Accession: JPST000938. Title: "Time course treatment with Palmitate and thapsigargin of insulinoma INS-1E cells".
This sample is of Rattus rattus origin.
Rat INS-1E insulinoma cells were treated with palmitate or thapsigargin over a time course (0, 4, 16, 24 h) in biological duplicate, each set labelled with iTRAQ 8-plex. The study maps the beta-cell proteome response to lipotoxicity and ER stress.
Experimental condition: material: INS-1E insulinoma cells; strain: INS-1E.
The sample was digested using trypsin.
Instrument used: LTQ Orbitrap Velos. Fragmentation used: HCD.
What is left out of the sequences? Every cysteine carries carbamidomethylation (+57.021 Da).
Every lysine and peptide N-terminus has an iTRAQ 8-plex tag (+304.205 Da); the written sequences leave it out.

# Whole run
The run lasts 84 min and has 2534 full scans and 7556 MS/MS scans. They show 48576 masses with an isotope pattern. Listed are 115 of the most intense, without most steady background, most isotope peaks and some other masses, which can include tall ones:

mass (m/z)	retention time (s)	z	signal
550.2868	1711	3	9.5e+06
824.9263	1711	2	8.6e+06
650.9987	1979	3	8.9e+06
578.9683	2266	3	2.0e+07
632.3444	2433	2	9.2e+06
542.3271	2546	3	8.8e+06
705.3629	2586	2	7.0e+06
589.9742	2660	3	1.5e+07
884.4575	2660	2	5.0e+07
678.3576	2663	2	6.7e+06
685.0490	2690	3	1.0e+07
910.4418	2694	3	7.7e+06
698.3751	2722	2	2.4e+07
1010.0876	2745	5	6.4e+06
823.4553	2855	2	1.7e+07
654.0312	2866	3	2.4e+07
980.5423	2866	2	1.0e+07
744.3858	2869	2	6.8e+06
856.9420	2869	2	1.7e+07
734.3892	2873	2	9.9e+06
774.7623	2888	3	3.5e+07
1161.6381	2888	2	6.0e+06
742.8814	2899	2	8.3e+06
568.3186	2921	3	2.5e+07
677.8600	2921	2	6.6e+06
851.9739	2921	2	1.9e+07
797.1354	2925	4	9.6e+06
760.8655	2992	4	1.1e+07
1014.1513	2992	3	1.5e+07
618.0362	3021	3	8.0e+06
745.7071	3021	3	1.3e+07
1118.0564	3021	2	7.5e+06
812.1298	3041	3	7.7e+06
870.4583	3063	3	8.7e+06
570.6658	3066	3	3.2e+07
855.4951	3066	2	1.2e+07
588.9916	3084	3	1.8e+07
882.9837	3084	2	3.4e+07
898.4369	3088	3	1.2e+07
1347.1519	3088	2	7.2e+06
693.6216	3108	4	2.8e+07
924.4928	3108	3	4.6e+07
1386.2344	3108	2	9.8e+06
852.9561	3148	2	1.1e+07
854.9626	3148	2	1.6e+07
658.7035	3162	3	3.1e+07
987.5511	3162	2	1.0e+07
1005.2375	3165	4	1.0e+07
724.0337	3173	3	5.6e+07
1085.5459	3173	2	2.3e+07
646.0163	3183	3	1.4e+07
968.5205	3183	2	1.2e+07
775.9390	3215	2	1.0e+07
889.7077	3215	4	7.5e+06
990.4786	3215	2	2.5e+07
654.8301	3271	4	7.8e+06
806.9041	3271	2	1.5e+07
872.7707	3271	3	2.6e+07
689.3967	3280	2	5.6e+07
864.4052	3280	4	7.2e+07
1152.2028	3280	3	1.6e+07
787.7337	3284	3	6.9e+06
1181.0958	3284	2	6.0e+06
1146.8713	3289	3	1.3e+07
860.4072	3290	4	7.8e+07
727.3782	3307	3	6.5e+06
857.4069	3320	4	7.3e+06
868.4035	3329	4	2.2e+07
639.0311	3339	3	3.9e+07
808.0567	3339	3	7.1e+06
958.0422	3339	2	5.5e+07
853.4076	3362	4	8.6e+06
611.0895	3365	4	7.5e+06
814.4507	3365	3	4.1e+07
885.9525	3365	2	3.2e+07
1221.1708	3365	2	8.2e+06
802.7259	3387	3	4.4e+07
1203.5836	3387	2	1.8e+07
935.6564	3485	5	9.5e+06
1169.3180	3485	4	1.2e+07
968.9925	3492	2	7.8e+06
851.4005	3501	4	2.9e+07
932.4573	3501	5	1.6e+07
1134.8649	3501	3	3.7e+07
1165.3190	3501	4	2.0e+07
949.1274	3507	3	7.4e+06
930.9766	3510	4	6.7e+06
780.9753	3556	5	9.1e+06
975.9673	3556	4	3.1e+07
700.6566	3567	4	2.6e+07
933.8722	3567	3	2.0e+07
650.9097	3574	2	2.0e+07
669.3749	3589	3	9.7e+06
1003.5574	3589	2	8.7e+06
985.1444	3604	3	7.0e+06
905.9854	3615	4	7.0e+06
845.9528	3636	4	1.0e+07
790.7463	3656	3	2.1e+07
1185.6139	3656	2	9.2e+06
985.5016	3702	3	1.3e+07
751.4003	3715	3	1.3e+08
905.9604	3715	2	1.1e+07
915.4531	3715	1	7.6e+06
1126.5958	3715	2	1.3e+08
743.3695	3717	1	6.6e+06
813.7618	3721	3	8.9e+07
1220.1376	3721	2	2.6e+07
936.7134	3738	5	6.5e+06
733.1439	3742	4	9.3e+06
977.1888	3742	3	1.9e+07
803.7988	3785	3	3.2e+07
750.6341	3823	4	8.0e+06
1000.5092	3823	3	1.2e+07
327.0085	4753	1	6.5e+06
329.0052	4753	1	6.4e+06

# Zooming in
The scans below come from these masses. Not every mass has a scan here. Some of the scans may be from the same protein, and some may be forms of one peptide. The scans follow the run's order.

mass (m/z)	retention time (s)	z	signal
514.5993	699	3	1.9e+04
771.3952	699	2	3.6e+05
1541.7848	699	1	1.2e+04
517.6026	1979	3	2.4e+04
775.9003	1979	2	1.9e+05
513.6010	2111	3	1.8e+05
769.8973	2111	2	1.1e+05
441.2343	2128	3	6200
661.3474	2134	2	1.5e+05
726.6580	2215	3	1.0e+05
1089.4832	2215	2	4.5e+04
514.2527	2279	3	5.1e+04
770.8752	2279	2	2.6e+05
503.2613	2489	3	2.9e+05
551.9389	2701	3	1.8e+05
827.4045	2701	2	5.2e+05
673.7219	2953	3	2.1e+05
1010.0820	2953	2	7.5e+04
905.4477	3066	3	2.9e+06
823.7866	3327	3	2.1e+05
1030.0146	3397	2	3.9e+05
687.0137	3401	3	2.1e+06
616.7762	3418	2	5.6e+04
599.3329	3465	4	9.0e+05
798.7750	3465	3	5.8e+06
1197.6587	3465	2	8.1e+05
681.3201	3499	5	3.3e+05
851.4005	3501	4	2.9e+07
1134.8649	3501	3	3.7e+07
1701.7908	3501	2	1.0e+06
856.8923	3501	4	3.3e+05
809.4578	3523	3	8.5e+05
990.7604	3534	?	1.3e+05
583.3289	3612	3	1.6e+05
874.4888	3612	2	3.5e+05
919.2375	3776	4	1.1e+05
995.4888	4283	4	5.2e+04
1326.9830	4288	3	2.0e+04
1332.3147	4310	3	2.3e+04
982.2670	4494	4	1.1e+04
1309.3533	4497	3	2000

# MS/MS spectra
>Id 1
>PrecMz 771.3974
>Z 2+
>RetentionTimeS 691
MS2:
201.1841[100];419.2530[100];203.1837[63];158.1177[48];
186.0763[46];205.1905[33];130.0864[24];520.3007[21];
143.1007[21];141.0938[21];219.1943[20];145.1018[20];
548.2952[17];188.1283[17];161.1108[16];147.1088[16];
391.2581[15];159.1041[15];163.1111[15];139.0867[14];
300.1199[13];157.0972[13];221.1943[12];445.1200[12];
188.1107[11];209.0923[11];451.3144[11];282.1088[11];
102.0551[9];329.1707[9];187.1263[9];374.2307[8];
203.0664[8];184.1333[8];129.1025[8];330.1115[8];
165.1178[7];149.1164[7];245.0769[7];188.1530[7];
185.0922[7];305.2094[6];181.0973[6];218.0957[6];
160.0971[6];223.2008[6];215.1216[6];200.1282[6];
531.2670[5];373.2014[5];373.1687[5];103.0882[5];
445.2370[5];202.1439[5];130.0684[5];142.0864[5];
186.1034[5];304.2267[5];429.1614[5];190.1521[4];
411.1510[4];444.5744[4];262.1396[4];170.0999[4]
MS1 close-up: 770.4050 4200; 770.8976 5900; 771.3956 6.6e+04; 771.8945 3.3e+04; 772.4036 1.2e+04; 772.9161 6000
Candidate sequences:
1. NEPSDEDK | 0.90
Interpreted peaks: {"102.0551": "imm E", "305.2094": "whole tag", "391.2581": "a1", "419.2530": "b1", "451.3144": "y1", "520.3007": "a2", "531.2670": "b2-NH3", "548.2952": "b2"}

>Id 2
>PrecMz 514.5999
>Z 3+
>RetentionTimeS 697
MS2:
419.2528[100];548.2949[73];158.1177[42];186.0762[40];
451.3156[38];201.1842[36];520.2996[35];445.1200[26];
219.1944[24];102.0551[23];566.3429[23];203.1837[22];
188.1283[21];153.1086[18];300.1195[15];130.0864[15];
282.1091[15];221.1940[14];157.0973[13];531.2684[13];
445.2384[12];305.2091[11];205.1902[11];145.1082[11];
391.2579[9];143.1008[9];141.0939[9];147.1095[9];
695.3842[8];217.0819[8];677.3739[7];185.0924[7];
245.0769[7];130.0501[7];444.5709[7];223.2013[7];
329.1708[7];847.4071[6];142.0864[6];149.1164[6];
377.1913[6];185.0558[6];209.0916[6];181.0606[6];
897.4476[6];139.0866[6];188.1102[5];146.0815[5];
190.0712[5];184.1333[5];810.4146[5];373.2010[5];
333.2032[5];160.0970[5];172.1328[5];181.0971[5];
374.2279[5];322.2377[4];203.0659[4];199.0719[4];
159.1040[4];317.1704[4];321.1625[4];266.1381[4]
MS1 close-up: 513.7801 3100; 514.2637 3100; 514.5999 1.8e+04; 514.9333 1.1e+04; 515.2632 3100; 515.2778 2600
Same neutral mass as scan 1, at another charge and at about the same time. Shared peaks include scan 1's b1, b2 and y1.
Candidate sequences:
1. NEPSDEDK | 0.99
Interpreted peaks: {"102.0551": "imm E", "282.1091": "PSD-H2O internal", "300.1195": "PSD internal", "305.2091": "whole tag", "391.2579": "a1", "419.2528": "b1", "451.3156": "y1", "520.2996": "a2", "531.2684": "b2-NH3", "548.2949": "b2", "566.3429": "y2", "677.3739": "y3-H2O", "695.3842": "y3", "810.4146": "y4", "847.4071": "b5", "897.4476": "y5"}

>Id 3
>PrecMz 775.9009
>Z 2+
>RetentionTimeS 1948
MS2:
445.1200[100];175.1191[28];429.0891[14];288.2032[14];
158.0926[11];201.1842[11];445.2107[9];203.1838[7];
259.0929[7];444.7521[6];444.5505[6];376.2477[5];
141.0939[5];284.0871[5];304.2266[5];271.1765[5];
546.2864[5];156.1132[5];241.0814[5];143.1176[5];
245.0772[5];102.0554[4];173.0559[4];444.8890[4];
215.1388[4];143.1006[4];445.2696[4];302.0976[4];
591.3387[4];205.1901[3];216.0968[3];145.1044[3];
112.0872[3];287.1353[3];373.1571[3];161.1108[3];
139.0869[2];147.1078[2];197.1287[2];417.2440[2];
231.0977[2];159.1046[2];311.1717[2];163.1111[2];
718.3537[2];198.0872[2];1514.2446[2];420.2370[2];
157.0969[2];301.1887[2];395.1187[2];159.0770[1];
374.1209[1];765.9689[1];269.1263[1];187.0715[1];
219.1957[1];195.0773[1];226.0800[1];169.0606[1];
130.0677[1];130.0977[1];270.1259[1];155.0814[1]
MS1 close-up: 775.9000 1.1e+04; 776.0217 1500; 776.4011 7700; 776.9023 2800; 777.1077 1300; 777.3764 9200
Candidate sequences:
1. ATGGIEGDEEIR | 0.99
Interpreted peaks: {"102.0554": "imm E", "112.0872": "imm R-NH3", "158.0926": "y1-NH3", "175.1191": "y1", "198.0872": "TGG-H2O internal", "216.0968": "TGG internal", "271.1765": "y2-NH3", "284.0871": "EGD-H2O internal", "288.2032": "y2", "302.0976": "EGD internal", "374.1209": "DEE internal", "376.2477": "b1", "417.2440": "y3", "546.2864": "y4", "591.3387": "b4"}

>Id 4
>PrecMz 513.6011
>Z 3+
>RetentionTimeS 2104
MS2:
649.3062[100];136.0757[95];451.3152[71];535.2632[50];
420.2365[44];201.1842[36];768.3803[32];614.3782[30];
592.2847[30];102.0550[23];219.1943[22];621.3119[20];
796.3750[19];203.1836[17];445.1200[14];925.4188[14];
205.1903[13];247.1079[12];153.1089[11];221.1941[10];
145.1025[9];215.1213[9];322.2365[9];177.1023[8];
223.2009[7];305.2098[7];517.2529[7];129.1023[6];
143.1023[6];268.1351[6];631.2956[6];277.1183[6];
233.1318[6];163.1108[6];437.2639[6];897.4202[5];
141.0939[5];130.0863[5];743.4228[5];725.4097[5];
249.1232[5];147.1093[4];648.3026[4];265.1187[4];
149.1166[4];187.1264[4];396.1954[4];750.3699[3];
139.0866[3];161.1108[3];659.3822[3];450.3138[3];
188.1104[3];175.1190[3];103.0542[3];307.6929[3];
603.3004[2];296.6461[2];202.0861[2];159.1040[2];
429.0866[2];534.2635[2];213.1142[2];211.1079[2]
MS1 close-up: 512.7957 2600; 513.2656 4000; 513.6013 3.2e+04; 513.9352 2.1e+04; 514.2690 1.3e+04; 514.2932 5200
Candidate sequences:
1. DDGGFEYK | 0.99
Interpreted peaks: {"102.0550": "imm E", "136.0757": "imm Y", "249.1232": "FE-CO internal", "277.1183": "FE internal", "305.2098": "whole tag", "307.6929": "y2^2+", "420.2365": "b1", "451.3152": "y1", "517.2529": "b2-H2O", "535.2632": "b2", "592.2847": "b3", "614.3782": "y2", "621.3119": "a4", "631.2956": "b4-H2O", "649.3062": "b4", "725.4097": "y3-H2O", "743.4228": "y3", "768.3803": "a5", "796.3750": "b5", "897.4202": "a6", "925.4188": "b6"}

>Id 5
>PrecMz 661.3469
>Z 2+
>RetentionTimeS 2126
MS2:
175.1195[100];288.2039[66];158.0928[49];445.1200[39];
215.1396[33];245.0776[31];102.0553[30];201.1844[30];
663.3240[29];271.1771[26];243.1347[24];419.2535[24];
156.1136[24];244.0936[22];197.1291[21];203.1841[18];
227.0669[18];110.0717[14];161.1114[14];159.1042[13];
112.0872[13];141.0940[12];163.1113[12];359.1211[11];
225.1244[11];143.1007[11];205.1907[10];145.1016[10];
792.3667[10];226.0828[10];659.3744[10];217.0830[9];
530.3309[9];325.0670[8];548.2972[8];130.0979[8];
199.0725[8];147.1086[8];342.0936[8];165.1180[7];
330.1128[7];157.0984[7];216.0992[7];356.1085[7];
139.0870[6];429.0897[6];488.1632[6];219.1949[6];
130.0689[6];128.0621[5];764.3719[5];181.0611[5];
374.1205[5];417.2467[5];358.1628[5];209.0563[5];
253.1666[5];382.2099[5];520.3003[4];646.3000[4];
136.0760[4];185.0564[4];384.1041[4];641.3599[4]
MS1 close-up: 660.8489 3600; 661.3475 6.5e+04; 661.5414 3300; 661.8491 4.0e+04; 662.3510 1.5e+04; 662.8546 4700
Candidate sequences:
1. NEDELELR | 0.99
Interpreted peaks: {"102.0553": "imm E", "112.0872": "imm R-NH3", "158.0928": "y1-NH3", "175.1195": "y1", "271.1771": "y2-NH3", "288.2039": "y2", "356.1085": "EDE-H2O internal", "358.1628": "DEL internal", "374.1205": "EDE internal", "417.2467": "y3", "419.2535": "b1", "520.3003": "a2", "530.3309": "y4", "548.2972": "b2", "641.3599": "y5-H2O", "646.3000": "b3-NH3", "659.3744": "y5", "663.3240": "b3", "764.3719": "a4", "792.3667": "b4"}

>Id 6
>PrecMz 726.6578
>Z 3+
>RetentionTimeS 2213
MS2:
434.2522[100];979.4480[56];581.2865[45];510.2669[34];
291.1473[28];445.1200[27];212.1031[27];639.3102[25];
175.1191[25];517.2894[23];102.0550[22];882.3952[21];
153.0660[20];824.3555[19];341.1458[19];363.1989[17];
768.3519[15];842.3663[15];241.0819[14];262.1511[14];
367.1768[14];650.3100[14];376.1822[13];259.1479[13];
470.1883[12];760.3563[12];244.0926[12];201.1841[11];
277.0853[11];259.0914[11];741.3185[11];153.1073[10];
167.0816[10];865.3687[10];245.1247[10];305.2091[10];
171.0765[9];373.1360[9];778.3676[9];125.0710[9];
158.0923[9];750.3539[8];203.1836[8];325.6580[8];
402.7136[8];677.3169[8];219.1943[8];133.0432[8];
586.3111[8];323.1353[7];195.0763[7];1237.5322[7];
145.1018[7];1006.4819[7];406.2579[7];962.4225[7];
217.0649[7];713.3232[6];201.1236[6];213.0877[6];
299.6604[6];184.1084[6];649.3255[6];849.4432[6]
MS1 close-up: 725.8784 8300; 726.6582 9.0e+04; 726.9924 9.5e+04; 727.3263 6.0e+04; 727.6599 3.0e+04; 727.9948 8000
Candidate sequences:
1. EM(+15.99)CTVEEPNEEFTSR | 0.99
Interpreted peaks: {"102.0550": "imm E", "133.0432": "imm C(cam)", "158.0923": "y1-NH3", "175.1191": "y1", "184.1084": "PN-CO internal", "201.1236": "TV internal", "212.1031": "PN internal", "241.0819": "EE-H2O internal", "244.0926": "NE internal", "245.1247": "y2-NH3", "259.0914": "EE internal", "262.1511": "y2", "305.2091": "whole tag", "323.1353": "EPN-H2O internal", "341.1458": "EPN internal", "363.1989": "y3", "373.1360": "NEE internal", "406.2579": "a1", "434.2522": "b1", "470.1883": "EEPN internal", "510.2669": "y4", "517.2894": "b2-CH4SO", "581.2865": "b2", "639.3102": "y5", "677.3169": "b3-CH4SO", "713.3232": "a3", "741.3185": "b3", "768.3519": "y6", "778.3676": "b4-CH4SO", "824.3555": "b4-H2O", "842.3663": "b4", "865.3687": "y7-NH3", "882.3952": "y7", "962.4225": "y8-NH3", "979.4480": "y8", "1006.4819": "b6-CH4SO", "1237.5322": "y10"}

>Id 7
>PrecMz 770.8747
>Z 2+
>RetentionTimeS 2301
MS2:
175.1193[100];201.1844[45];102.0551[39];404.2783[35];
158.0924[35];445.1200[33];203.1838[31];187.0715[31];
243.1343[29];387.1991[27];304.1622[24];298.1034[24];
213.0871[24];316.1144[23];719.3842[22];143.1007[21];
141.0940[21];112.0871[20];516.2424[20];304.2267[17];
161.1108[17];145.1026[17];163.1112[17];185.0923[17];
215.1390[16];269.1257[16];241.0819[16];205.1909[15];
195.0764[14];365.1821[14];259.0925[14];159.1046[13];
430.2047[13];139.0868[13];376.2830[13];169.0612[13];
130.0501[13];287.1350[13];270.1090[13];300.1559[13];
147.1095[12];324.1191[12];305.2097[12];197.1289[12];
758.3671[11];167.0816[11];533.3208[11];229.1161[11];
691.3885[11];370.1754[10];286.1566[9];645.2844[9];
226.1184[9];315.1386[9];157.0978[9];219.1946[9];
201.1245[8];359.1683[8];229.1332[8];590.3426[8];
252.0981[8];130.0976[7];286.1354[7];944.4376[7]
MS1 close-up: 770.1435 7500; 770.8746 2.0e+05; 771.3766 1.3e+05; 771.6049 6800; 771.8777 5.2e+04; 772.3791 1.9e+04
Candidate sequences:
1. VEGELEEM(+15.99)ER | 0.99
Interpreted peaks: {"102.0551": "imm E", "112.0871": "imm R-NH3", "158.0924": "y1-NH3", "175.1193": "y1", "287.1350": "y2-NH3", "298.1034": "EGE-H2O internal", "300.1559": "GEL internal", "304.1622": "y2", "305.2097": "whole tag", "316.1144": "EGE internal", "376.2830": "a1", "387.1991": "y3-CH4SO", "404.2783": "b1", "516.2424": "y4-CH4SO", "533.3208": "b2", "590.3426": "b3", "645.2844": "y5-CH4SO", "691.3885": "a4", "719.3842": "b4", "758.3671": "y6-CH4SO", "944.4376": "y8-CH4SO"}

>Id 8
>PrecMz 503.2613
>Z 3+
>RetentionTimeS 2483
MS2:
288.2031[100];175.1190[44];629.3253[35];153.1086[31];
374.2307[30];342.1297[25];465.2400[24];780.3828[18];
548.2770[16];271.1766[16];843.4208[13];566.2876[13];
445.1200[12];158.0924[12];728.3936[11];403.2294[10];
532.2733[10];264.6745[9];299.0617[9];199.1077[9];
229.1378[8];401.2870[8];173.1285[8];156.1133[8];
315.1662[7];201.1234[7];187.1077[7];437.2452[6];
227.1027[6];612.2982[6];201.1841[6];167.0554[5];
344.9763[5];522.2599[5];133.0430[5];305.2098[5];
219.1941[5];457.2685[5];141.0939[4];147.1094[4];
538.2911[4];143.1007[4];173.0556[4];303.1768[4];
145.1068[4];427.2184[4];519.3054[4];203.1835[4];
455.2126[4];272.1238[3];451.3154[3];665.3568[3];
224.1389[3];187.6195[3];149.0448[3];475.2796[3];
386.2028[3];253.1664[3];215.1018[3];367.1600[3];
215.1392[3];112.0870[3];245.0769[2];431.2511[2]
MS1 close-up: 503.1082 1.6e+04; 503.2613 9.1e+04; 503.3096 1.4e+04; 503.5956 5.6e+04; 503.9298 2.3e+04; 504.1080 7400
Candidate sequences:
1. CTVDVPEDLR | 0.99
Interpreted peaks: {"112.0870": "imm R-NH3", "133.0430": "imm C(cam)", "158.0924": "y1-NH3", "173.1285": "TV-CO internal", "175.1190": "y1", "187.1077": "VD-CO internal", "199.1077": "PE-CO internal", "201.1234": "TV internal", "215.1018": "VD internal", "227.1027": "PE internal", "245.0769": "ED internal", "271.1766": "y2-NH3", "288.2031": "y2", "305.2098": "whole tag", "315.1662": "y5^2+", "342.1297": "PED internal", "386.2028": "y3-NH3", "403.2294": "y3", "437.2452": "a1", "455.2126": "PEDL internal", "465.2400": "b1", "532.2733": "y4", "538.2911": "a2", "548.2770": "b2-H2O", "566.2876": "b2", "612.2982": "y5-NH3", "629.3253": "y5", "665.3568": "b3", "728.3936": "y6", "780.3828": "b4", "843.4208": "y7"}

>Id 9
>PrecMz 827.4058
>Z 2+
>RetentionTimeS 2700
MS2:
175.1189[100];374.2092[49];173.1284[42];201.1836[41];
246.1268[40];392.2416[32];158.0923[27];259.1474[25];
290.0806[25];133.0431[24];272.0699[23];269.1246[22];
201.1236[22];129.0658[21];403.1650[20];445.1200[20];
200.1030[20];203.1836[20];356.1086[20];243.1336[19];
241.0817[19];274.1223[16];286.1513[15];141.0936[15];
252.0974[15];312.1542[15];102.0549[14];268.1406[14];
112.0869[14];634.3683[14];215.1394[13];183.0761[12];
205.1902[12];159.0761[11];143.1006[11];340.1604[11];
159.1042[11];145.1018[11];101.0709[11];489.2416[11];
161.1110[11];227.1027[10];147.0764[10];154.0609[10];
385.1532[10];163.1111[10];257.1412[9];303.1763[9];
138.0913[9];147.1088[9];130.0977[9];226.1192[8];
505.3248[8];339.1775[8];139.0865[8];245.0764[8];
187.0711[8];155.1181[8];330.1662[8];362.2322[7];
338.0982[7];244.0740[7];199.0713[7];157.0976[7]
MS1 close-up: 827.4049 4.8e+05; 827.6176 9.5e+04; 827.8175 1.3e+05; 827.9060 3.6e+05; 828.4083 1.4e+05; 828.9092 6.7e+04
Candidate sequences:
1. SIECLEEDAQR | 0.99
Interpreted peaks: {"101.0709": "imm Q", "102.0549": "imm E", "112.0869": "imm R-NH3", "133.0431": "imm C(cam)", "158.0923": "y1-NH3", "175.1189": "y1", "286.1513": "y2-NH3", "303.1763": "y2", "374.2092": "y3", "385.1532": "IEC-H2O internal", "392.2416": "b1", "403.1650": "IEC internal", "489.2416": "y4", "505.3248": "b2", "634.3683": "b3"}

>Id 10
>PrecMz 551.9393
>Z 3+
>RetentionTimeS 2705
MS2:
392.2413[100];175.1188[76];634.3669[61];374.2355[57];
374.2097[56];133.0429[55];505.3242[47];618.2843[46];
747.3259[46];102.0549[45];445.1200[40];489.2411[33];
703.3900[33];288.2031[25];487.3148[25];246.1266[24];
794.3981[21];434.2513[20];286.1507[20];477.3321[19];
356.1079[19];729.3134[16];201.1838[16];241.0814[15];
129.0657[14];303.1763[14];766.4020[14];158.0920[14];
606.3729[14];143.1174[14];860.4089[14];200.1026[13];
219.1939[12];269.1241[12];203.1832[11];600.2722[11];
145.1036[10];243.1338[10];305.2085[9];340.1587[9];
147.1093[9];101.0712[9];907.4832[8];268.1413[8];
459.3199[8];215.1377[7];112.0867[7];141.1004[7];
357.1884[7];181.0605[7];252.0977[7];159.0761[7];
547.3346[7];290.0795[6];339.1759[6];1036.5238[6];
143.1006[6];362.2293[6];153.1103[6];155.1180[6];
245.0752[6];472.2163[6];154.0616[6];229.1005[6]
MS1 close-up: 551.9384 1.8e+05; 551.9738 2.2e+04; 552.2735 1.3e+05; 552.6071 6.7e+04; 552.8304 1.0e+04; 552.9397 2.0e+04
Same neutral mass as scan 9, in a different charge state and at about the same time. The peaks in common include scan 9's b1, b2, b3, y1, y2, y3 and y4.
Candidate sequences:
1. SIECLEEDAQR | 0.99
Interpreted peaks: {"101.0712": "imm Q", "102.0549": "imm E", "112.0867": "imm R-NH3", "133.0429": "imm C(cam)", "158.0920": "y1-NH3", "175.1188": "y1", "200.1026": "AQ internal", "215.1377": "IE-CO internal", "243.1338": "IE internal", "245.0752": "ED internal", "286.1507": "y2-NH3", "290.0795": "EC internal", "303.1763": "y2", "305.2085": "whole tag", "357.1884": "y3-NH3", "374.2097": "y3", "392.2413": "b1", "472.2163": "y4-NH3", "477.3321": "a2", "487.3148": "b2-H2O", "489.2411": "y4", "505.3242": "b2", "600.2722": "y5-H2O", "606.3729": "a3", "618.2843": "y5", "634.3669": "b3", "729.3134": "y6-H2O", "747.3259": "y6", "766.4020": "a4", "794.3981": "b4", "860.4089": "y7", "907.4832": "b5", "1036.5238": "b6"}

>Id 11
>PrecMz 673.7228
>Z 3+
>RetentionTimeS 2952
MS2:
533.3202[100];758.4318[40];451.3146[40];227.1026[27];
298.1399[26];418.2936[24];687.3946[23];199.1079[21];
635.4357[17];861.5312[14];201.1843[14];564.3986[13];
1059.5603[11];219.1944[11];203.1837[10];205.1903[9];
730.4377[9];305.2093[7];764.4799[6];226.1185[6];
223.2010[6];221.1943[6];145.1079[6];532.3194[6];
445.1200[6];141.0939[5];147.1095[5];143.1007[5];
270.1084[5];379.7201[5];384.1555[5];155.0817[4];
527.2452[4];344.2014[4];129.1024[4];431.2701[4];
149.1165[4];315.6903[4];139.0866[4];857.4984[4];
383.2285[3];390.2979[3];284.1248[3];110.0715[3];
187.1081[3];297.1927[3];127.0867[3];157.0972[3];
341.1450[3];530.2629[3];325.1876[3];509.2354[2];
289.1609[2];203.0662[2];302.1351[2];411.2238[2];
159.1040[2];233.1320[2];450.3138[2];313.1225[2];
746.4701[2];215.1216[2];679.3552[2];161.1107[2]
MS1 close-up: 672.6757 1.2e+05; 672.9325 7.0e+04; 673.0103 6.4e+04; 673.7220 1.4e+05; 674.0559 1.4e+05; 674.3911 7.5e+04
Candidate sequences:
1. LDPGAVSDVPEAIK | 0.99
Interpreted peaks: {"127.0867": "PG-CO internal", "155.0817": "PG internal", "187.1081": "VS internal", "199.1079": "PE-CO internal", "203.0662": "SD internal", "226.1185": "PGA internal", "227.1026": "PE internal", "270.1084": "DPG internal", "284.1248": "VSD-H2O internal", "298.1399": "PEA internal", "302.1351": "VSD internal", "305.2093": "whole tag", "325.1876": "PGAV internal", "341.1450": "DPGA internal", "390.2979": "a1", "411.2238": "PEAI internal", "418.2936": "b1", "431.2701": "y5^2+", "451.3146": "y1", "527.2452": "PGAVSD internal", "533.3202": "b2", "564.3986": "y2", "635.4357": "y3", "687.3946": "b4", "730.4377": "a5", "746.4701": "y4-H2O", "758.4318": "b5", "764.4799": "y4", "857.4984": "b6", "861.5312": "y5", "1059.5603": "b8"}

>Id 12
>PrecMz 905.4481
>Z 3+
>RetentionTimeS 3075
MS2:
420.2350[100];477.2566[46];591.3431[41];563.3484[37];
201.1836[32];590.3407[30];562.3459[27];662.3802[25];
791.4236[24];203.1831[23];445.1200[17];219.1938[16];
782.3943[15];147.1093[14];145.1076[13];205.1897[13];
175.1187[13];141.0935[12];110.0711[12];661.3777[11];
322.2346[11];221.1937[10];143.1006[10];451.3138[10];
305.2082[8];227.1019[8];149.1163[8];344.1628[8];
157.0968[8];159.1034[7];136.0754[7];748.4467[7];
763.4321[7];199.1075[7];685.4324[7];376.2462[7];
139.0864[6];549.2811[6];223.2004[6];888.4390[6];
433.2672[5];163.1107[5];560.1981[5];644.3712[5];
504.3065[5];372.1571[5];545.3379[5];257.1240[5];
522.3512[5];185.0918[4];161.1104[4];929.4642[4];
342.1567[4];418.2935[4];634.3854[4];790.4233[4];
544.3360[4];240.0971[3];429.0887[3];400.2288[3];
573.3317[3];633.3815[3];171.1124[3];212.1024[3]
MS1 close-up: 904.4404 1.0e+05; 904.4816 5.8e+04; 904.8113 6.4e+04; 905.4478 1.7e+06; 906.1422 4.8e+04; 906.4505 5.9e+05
Candidate sequences: no reliable match

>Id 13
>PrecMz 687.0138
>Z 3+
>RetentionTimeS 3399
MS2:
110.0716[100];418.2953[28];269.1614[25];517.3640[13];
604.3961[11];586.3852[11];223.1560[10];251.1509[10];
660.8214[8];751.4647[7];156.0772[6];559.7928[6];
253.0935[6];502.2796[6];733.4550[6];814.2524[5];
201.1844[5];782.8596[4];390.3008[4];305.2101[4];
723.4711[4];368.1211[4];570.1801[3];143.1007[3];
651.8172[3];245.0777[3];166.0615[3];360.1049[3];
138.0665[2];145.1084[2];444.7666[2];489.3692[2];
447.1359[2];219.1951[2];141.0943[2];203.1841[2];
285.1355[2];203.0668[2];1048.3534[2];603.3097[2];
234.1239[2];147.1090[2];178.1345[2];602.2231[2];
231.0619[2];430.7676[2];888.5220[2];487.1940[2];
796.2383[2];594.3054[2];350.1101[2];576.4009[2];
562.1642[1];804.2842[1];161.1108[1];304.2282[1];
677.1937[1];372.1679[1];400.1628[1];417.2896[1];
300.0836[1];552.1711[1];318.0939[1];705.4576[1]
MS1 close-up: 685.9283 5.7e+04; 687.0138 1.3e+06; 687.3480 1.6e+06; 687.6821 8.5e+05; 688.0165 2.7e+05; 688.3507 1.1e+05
Candidate sequences:
1. LVSFHDDSDEDLLHI | 0.99
Interpreted peaks: {"110.0716": "imm H", "203.0668": "DS internal", "231.0619": "DD internal", "245.0777": "DE internal", "251.1509": "y2-H2O", "253.0935": "HD internal", "269.1614": "y2", "285.1355": "FH internal", "300.0836": "DDS-H2O internal", "305.2101": "whole tag", "318.0939": "DDS internal", "360.1049": "DED internal", "368.1211": "HDD internal", "372.1679": "SFH internal", "390.3008": "a1", "400.1628": "FHD internal", "418.2953": "b1", "444.7666": "b5^2+", "447.1359": "DSDE internal", "487.1940": "SFHD internal", "489.3692": "a2", "502.2796": "b6^2+", "517.3640": "b2", "559.7928": "b7^2+", "576.4009": "a3", "586.3852": "b3-H2O", "594.3054": "b8-H2O^2+", "603.3097": "b8^2+", "604.3961": "b3", "651.8172": "b9-H2O^2+", "660.8214": "b9^2+", "723.4711": "a4", "733.4550": "b4-H2O", "751.4647": "b4", "782.8596": "b11^2+", "888.5220": "b5"}

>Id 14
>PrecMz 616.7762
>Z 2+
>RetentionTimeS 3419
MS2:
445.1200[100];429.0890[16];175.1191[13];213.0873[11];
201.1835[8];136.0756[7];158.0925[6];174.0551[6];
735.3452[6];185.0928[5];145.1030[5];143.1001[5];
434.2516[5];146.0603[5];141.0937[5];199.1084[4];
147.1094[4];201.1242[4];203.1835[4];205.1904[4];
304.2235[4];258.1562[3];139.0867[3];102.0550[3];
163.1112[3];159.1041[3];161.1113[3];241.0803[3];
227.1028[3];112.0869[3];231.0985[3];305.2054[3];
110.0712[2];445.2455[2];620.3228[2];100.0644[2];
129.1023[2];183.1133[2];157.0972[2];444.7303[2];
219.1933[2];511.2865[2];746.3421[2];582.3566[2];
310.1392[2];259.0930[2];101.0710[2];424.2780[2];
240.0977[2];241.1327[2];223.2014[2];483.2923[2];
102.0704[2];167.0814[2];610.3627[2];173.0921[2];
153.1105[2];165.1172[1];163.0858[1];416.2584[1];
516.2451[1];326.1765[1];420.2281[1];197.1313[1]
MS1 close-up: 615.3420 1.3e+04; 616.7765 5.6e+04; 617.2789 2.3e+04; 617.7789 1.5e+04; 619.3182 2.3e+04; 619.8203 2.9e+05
Candidate sequences: unidentified

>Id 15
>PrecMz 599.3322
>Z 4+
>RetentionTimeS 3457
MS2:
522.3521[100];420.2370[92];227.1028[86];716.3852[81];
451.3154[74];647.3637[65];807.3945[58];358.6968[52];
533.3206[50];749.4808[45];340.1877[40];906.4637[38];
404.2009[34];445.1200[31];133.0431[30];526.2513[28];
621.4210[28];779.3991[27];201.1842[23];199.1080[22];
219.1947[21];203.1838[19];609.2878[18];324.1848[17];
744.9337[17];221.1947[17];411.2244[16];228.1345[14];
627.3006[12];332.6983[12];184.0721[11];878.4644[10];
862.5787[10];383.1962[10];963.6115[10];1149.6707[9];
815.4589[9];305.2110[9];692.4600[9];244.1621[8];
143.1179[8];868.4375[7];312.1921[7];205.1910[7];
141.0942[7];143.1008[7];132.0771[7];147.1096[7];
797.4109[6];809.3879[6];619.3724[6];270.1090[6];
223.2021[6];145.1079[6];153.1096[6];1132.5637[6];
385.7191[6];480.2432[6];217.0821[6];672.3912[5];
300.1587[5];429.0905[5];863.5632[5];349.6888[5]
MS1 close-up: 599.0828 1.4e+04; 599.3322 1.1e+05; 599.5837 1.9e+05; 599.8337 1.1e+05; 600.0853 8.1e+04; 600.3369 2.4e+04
Candidate sequences:
1. DLNCVPEIADTLGAVAK | 0.99
Interpreted peaks: {"133.0431": "imm C(cam)", "199.1080": "PE-CO internal", "217.0821": "DT internal", "227.1028": "PE internal", "228.1345": "LN internal", "300.1587": "IAD internal", "305.2110": "whole tag", "340.1877": "PEI internal", "411.2244": "PEIA internal", "420.2370": "b1", "451.3154": "y1", "522.3521": "y2", "526.2513": "PEIAD internal", "533.3206": "b2", "619.3724": "a3", "621.4210": "y3", "627.3006": "PEIADT internal", "647.3637": "b3", "692.4600": "y4", "744.9337": "y12^2+", "749.4808": "y5", "779.3991": "a4", "807.3945": "b4", "878.4644": "a5", "906.4637": "b5", "963.6115": "y7", "1132.5637": "b7", "1149.6707": "y9"}

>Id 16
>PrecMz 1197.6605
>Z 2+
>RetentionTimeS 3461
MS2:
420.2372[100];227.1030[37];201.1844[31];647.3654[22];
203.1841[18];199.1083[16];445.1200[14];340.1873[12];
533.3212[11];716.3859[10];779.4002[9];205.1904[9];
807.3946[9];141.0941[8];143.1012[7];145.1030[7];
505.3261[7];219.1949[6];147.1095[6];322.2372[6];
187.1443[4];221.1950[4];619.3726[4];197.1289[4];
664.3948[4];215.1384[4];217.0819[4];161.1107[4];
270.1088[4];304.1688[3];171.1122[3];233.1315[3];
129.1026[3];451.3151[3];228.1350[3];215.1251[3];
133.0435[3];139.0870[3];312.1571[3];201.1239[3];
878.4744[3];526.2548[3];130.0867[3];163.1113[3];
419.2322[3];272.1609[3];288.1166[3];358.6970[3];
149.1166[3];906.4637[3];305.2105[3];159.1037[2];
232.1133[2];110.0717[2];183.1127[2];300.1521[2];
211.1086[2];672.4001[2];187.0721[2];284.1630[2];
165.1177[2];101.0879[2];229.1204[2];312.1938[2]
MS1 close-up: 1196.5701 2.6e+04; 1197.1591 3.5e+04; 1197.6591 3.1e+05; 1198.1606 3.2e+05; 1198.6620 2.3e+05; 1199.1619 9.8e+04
The same neutral mass as scan 15, in a different charge state and at about the same time. Shared peaks include scan 15's b1, b2, b3, b4, b5 and y1.
Candidate sequences:
1. DLNCVPEIADTLGAVAK | 0.90
Interpreted peaks: {"133.0435": "imm C(cam)", "228.1350": "GAV internal", "270.1088": "ADT-H2O internal", "272.1609": "TLG internal", "288.1166": "ADT internal", "300.1521": "IAD internal", "305.2105": "whole tag", "340.1873": "PEI internal", "420.2372": "b1", "451.3151": "y1", "505.3261": "a2", "526.2548": "PEIAD internal", "533.3212": "b2", "619.3726": "a3", "647.3654": "b3", "779.4002": "a4", "807.3946": "b4", "878.4744": "a5", "906.4637": "b5"}

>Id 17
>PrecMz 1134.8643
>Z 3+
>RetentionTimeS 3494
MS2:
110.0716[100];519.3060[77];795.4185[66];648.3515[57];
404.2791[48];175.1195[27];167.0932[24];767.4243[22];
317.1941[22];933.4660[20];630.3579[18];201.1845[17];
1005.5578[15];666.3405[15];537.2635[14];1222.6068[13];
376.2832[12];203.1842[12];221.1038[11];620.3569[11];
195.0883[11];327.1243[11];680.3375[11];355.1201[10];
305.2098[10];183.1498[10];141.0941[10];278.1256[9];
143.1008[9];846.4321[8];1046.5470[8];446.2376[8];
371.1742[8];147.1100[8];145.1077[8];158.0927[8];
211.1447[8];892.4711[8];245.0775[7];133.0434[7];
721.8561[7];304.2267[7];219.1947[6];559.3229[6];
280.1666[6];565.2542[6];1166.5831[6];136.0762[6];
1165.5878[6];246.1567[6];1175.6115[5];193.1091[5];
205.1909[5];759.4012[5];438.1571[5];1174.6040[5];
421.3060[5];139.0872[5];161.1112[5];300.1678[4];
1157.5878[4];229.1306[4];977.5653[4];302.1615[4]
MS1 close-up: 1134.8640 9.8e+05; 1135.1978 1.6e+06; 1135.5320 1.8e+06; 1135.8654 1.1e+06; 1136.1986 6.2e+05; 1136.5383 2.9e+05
Candidate sequences:
1. VDEFPLCGHM(+15.99)VSDEYEQLSSEALEAAR | 0.99
Interpreted peaks: {"110.0716": "imm H", "133.0434": "imm C(cam)", "136.0762": "imm Y", "158.0927": "y1-NH3", "167.0932": "GH-CO internal", "175.1195": "y1", "183.1498": "PL-CO internal", "195.0883": "GH internal", "211.1447": "PL internal", "229.1306": "y2-NH3", "245.0775": "DE internal", "246.1567": "y2", "280.1666": "y5^2+", "300.1678": "y3-NH3", "305.2098": "whole tag", "317.1941": "y3", "355.1201": "CGH internal", "371.1742": "PLC internal", "376.2832": "a1", "404.2791": "b1", "446.2376": "y4", "519.3060": "b2", "559.3229": "y5", "565.2542": "PLCGH internal", "620.3569": "a3", "630.3579": "y6", "648.3515": "b3", "680.3375": "b9^2+", "759.4012": "y7", "767.4243": "a4", "795.4185": "b4", "846.4321": "y8", "892.4711": "b5", "933.4660": "y9", "977.5653": "a6", "1005.5578": "b6", "1046.5470": "y10", "1157.5878": "y11-NH3", "1165.5878": "b7", "1166.5831": "b7 13C", "1174.6040": "y11", "1175.6115": "y11 13C", "1222.6068": "b8"}

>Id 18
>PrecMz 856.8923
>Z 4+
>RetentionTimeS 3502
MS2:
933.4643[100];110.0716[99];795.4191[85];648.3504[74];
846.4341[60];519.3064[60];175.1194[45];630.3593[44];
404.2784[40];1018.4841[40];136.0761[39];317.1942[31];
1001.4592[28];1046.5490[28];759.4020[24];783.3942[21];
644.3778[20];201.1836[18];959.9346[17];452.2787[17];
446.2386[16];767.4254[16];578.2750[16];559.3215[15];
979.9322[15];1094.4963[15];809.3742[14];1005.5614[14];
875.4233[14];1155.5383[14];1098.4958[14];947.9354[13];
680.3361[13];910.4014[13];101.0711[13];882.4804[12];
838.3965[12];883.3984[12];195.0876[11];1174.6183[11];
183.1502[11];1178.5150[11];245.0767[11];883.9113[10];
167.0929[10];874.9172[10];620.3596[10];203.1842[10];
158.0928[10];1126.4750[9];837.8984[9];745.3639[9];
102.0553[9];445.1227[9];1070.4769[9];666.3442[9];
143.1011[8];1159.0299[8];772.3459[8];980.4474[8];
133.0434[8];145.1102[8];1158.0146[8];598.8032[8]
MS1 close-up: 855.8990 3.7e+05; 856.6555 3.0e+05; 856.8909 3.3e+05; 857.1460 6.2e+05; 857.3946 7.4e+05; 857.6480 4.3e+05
Compared with scan 17, the neutral mass is about 21.97 Da heavier. The peaks in common include scan 17's y4, y5, y6, y7, y8, y9, y10 and y11.
Candidate sequences:
1. VDEFPLCGHM(+15.99)VSDEYEQLSSEALEAAR plus a sodium ion in place of a proton (+21.982 Da), site not determined | 0.85
Interpreted peaks: {"101.0711": "imm Q", "102.0553": "imm E", "110.0716": "imm H", "133.0434": "imm C(cam)", "136.0761": "imm Y", "158.0928": "y1-NH3", "167.0929": "GH-CO internal", "175.1194": "y1", "195.0876": "GH internal", "245.0767": "DE internal", "317.1942": "y3", "404.2784": "b1", "446.2386": "y4", "519.3064": "b2", "559.3215": "y5", "620.3596": "a3", "630.3593": "y6", "648.3504": "b3", "680.3361": "b9^2+", "759.4020": "y7", "767.4254": "a4", "795.4191": "b4", "809.3742": "y14^2+", "837.8984": "b12-H2O^2+", "838.3965": "b12-H2O^2+ 13C", "846.4341": "y8", "910.4014": "y16^2+", "933.4643": "y9", "959.9346": "y17^2+", "979.9322": "b14^2+", "980.4474": "b14^2+ 13C", "1005.5614": "b6", "1046.5490": "y10", "1174.6183": "y11"}

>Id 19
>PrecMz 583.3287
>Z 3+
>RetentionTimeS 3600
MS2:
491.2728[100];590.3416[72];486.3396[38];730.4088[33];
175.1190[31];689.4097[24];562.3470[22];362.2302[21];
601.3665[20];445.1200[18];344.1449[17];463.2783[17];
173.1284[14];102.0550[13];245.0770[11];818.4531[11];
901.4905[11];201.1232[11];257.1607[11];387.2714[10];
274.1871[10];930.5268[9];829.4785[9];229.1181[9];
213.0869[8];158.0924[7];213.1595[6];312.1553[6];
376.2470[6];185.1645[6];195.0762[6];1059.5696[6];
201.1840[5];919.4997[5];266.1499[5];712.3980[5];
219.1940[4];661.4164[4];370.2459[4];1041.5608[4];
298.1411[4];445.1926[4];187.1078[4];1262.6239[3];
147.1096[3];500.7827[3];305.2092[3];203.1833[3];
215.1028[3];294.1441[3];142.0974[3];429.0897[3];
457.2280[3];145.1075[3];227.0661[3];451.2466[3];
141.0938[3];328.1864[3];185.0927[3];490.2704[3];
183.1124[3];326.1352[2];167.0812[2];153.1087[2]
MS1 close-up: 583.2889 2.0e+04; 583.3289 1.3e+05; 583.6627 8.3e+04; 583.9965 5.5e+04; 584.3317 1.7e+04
Candidate sequences:
1. GEVVETVEDVIVR | 0.99
Interpreted peaks: {"102.0550": "imm E", "158.0924": "y1-NH3", "173.1284": "TV-CO internal", "175.1190": "y1", "183.1124": "TV-H2O internal", "185.1645": "VI-CO internal", "187.1078": "DV-CO internal", "201.1232": "TV internal", "213.1595": "VI internal", "215.1028": "DV internal", "227.0661": "ED-H2O internal", "229.1181": "EV internal", "245.0770": "ED internal", "257.1607": "y2-NH3", "274.1871": "y2", "305.2092": "whole tag", "326.1352": "VED-H2O internal", "328.1864": "EVV internal", "344.1449": "VED internal", "362.2302": "b1", "370.2459": "y3-NH3", "387.2714": "y3", "445.1926": "TVED internal", "457.2280": "EVVE internal", "463.2783": "a2", "486.3396": "y4", "491.2728": "b2", "562.3470": "a3", "590.3416": "b3", "601.3665": "y5", "661.4164": "a4", "689.4097": "b4", "712.3980": "y6-H2O", "730.4088": "y6", "818.4531": "b5", "829.4785": "y7", "901.4905": "b6-H2O", "919.4997": "b6", "930.5268": "y8", "1041.5608": "y9-H2O", "1059.5696": "y9", "1262.6239": "b9"}

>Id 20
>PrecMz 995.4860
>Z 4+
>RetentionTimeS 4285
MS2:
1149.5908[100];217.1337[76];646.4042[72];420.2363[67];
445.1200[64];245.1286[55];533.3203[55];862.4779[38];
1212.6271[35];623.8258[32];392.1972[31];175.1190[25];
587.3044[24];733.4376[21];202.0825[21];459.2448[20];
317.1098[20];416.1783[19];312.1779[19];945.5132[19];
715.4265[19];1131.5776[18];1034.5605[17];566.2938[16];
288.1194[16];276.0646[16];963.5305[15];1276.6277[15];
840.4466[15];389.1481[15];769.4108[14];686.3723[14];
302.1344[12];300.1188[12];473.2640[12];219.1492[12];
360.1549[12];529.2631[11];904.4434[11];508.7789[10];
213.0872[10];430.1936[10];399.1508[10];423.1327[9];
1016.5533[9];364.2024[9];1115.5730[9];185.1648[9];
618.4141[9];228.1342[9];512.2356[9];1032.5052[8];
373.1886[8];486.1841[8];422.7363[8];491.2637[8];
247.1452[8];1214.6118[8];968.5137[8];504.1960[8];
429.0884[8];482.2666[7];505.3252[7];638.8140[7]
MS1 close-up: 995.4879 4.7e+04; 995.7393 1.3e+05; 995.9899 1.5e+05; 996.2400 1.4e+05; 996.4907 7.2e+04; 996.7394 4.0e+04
Candidate sequences:
1. DLLSETADPFFVLNSDVICDFPFQAM(+15.99)VQFHR | 0.99
Interpreted peaks: {"175.1190": "y1", "202.0825": "NS internal", "213.0872": "DP internal", "217.1337": "PF-CO internal", "219.1492": "FV-CO internal", "228.1342": "LN internal", "245.1286": "PF internal", "247.1452": "FV internal", "276.0646": "CD internal", "288.1194": "TAD internal", "302.1344": "ETA internal", "312.1779": "y2", "317.1098": "NSD internal", "360.1549": "DPF internal", "373.1886": "VIC internal", "389.1481": "ICD internal", "392.1972": "PFF internal", "416.1783": "NSDV internal", "420.2363": "b1", "423.1327": "CDF internal", "430.1936": "LNSD internal", "459.2448": "y3", "491.2637": "PFFV internal", "505.3252": "a2", "533.3203": "b2", "587.3044": "y4", "618.4141": "a3", "638.8140": "y10^2+", "646.4042": "b3", "686.3723": "y5", "715.4265": "b4-H2O", "733.4376": "b4", "769.4108": "y6-CH4SO", "840.4466": "y7-CH4SO", "862.4779": "b5", "904.4434": "y7", "945.5132": "b6-H2O", "963.5305": "b6", "968.5137": "y8-CH4SO", "1016.5533": "b7-H2O", "1032.5052": "y8", "1034.5605": "b7", "1115.5730": "y9-CH4SO", "1131.5776": "b8-H2O", "1149.5908": "b8", "1212.6271": "y10-CH4SO", "1276.6277": "y10"}

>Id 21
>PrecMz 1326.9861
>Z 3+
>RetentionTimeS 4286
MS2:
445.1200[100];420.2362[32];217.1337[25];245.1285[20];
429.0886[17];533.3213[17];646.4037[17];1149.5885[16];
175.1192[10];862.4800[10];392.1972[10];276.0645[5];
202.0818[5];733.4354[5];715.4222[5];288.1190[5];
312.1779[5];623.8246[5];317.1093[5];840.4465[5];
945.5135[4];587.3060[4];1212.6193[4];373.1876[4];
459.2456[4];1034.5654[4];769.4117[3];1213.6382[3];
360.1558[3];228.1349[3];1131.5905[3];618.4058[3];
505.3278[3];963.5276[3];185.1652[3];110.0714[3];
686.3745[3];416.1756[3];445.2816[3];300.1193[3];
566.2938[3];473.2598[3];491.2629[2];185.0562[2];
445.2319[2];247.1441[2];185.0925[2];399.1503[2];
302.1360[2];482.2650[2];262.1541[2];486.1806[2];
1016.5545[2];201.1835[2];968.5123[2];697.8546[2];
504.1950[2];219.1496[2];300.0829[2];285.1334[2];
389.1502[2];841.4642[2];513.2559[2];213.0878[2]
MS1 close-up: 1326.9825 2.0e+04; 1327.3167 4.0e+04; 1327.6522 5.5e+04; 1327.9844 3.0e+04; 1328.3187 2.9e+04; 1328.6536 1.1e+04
The same neutral mass as scan 20, in a different charge state and at about the same time. Recurring here: scan 20's b6, b7, b8, y1, y2, y3, y4 and y5.
Candidate sequences:
1. DLLSETADPFFVLNSDVICDFPFQAM(+15.99)VQFHR | 0.90
Interpreted peaks: {"110.0714": "imm H", "175.1192": "y1", "288.1190": "TAD internal", "302.1360": "ETA internal", "312.1779": "y2", "317.1093": "NSD internal", "360.1558": "DPF internal", "373.1876": "VIC internal", "389.1502": "ICD internal", "392.1972": "PFF internal", "416.1756": "NSDV internal", "420.2362": "b1", "459.2456": "y3", "491.2629": "PFFV internal", "505.3278": "a2", "533.3213": "b2", "587.3060": "y4", "618.4058": "a3", "646.4037": "b3", "686.3745": "y5", "715.4222": "b4-H2O", "733.4354": "b4", "769.4117": "y6-CH4SO", "840.4465": "y7-CH4SO", "841.4642": "y7-CH4SO 13C", "862.4800": "b5", "945.5135": "b6-H2O", "963.5276": "b6", "968.5123": "y8-CH4SO", "1016.5545": "b7-H2O", "1034.5654": "b7", "1131.5905": "b8-H2O", "1149.5885": "b8", "1212.6193": "y10-CH4SO", "1213.6382": "y10-CH4SO 13C"}

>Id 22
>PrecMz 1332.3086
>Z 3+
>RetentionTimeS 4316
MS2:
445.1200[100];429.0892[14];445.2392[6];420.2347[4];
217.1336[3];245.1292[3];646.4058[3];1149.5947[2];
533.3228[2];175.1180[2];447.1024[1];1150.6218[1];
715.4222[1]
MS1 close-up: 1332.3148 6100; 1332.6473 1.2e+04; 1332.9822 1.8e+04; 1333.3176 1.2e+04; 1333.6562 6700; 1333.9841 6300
Candidate sequences: unknown

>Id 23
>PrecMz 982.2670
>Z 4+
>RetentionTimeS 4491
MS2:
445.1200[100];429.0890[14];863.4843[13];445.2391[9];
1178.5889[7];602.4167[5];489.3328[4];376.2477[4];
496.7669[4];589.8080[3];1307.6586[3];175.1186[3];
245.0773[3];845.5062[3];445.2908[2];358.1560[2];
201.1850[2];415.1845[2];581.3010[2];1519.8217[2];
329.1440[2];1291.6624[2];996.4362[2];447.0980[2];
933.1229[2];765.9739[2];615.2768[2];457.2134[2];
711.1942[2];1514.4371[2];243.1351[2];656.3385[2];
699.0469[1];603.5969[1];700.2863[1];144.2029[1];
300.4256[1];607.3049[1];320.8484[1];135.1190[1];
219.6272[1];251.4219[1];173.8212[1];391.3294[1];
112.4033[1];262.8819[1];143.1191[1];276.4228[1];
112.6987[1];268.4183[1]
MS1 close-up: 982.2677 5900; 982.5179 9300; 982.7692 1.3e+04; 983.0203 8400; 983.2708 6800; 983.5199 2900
Candidate sequences:
1. ALLENM(+15.99)EGLFLAVDEIVDGGVILESDPQQVVHR | 0.90
Interpreted peaks: {"175.1186": "y1", "376.2477": "b1", "489.3328": "b2", "602.4167": "b3", "845.5062": "b5", "863.4843": "y7", "1178.5889": "b8", "1307.6586": "y11", "1519.8217": "y13"}

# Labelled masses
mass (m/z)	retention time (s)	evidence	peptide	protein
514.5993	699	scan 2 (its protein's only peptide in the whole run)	NEPSDEDK	Hebp2 (rests on one peptide)
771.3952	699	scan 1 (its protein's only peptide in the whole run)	NEPSDEDK	Hebp2 (rests on one peptide)
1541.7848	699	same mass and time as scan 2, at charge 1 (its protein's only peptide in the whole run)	NEPSDEDK	Hebp2 (rests on one peptide)
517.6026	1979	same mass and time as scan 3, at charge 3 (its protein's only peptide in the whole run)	ATGGIEGDEEIR	St18 (rests on one peptide)
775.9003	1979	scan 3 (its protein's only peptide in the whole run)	ATGGIEGDEEIR	St18 (rests on one peptide)
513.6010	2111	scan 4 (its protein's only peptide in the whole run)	DDGGFEYK	Copg2 (rests on one peptide)
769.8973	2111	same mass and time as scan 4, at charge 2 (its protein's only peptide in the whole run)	DDGGFEYK	Copg2 (rests on one peptide)
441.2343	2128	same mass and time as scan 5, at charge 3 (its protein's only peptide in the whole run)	NEDELELR	Sorbs2 (rests on one peptide)
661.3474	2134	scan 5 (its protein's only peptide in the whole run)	NEDELELR	Sorbs2 (rests on one peptide)
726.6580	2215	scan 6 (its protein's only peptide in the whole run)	EM(+15.99)CTVEEPNEEFTSR	Clock (rests on one peptide)
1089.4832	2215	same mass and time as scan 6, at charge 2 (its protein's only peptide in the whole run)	EM(+15.99)CTVEEPNEEFTSR	Clock (rests on one peptide)
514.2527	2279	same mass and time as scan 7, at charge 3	VEGELEEM(+15.99)ER	Myh10
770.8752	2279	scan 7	VEGELEEM(+15.99)ER	Myh10
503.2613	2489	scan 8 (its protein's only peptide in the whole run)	CTVDVPEDLR	Fxr1 (rests on one peptide)
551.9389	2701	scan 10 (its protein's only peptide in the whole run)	SIECLEEDAQR	Ep400 (rests on one peptide)
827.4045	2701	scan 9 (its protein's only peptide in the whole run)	SIECLEEDAQR	Ep400 (rests on one peptide)
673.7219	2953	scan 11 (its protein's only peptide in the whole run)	LDPGAVSDVPEAIK	Pi4ka (rests on one peptide)
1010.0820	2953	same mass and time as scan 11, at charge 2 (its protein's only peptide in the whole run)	LDPGAVSDVPEAIK	Pi4ka (rests on one peptide)
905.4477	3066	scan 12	unassigned	-
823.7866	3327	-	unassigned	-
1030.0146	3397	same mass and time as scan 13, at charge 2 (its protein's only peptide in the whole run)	LVSFHDDSDEDLLHI	Igf2r (rests on one peptide)
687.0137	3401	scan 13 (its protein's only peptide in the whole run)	LVSFHDDSDEDLLHI	Igf2r (rests on one peptide)
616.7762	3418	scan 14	unassigned	-
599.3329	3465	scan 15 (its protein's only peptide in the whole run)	DLNCVPEIADTLGAVAK	Prmt5 (rests on one peptide)
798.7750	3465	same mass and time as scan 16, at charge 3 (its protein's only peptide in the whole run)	DLNCVPEIADTLGAVAK	Prmt5 (rests on one peptide)
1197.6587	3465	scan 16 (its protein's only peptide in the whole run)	DLNCVPEIADTLGAVAK	Prmt5 (rests on one peptide)
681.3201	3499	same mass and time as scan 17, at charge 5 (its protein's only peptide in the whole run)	VDEFPLCGHM(+15.99)VSDEYEQLSSEALEAAR	Rpl10 (rests on one peptide)
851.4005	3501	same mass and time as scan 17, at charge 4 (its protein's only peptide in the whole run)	VDEFPLCGHM(+15.99)VSDEYEQLSSEALEAAR	Rpl10 (rests on one peptide)
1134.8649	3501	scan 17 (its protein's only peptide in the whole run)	VDEFPLCGHM(+15.99)VSDEYEQLSSEALEAAR	Rpl10 (rests on one peptide)
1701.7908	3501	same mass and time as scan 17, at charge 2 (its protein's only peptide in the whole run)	VDEFPLCGHM(+15.99)VSDEYEQLSSEALEAAR	Rpl10 (rests on one peptide)
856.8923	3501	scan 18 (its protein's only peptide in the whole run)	VDEFPLCGHM(+15.99)VSDEYEQLSSEALEAAR + a sodium ion in place of a proton (+21.982 Da) (site open)	Rpl10 (rests on one peptide)
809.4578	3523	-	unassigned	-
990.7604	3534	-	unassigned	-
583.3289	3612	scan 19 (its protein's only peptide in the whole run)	GEVVETVEDVIVR	Brd8 (rests on one peptide)
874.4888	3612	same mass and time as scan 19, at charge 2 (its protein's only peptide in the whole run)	GEVVETVEDVIVR	Brd8 (rests on one peptide)
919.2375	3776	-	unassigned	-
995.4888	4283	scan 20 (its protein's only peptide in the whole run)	DLLSETADPFFVLNSDVICDFPFQAM(+15.99)VQFHR	Gmppb (rests on one peptide)
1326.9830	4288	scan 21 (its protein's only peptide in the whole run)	DLLSETADPFFVLNSDVICDFPFQAM(+15.99)VQFHR	Gmppb (rests on one peptide)
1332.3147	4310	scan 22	unassigned	-
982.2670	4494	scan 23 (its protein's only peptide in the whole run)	ALLENM(+15.99)EGLFLAVDEIVDGGVILESDPQQVVHR	Copz1 (rests on one peptide)
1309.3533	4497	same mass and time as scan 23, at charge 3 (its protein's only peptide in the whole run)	ALLENM(+15.99)EGLFLAVDEIVDGGVILESDPQQVVHR	Copz1 (rests on one peptide)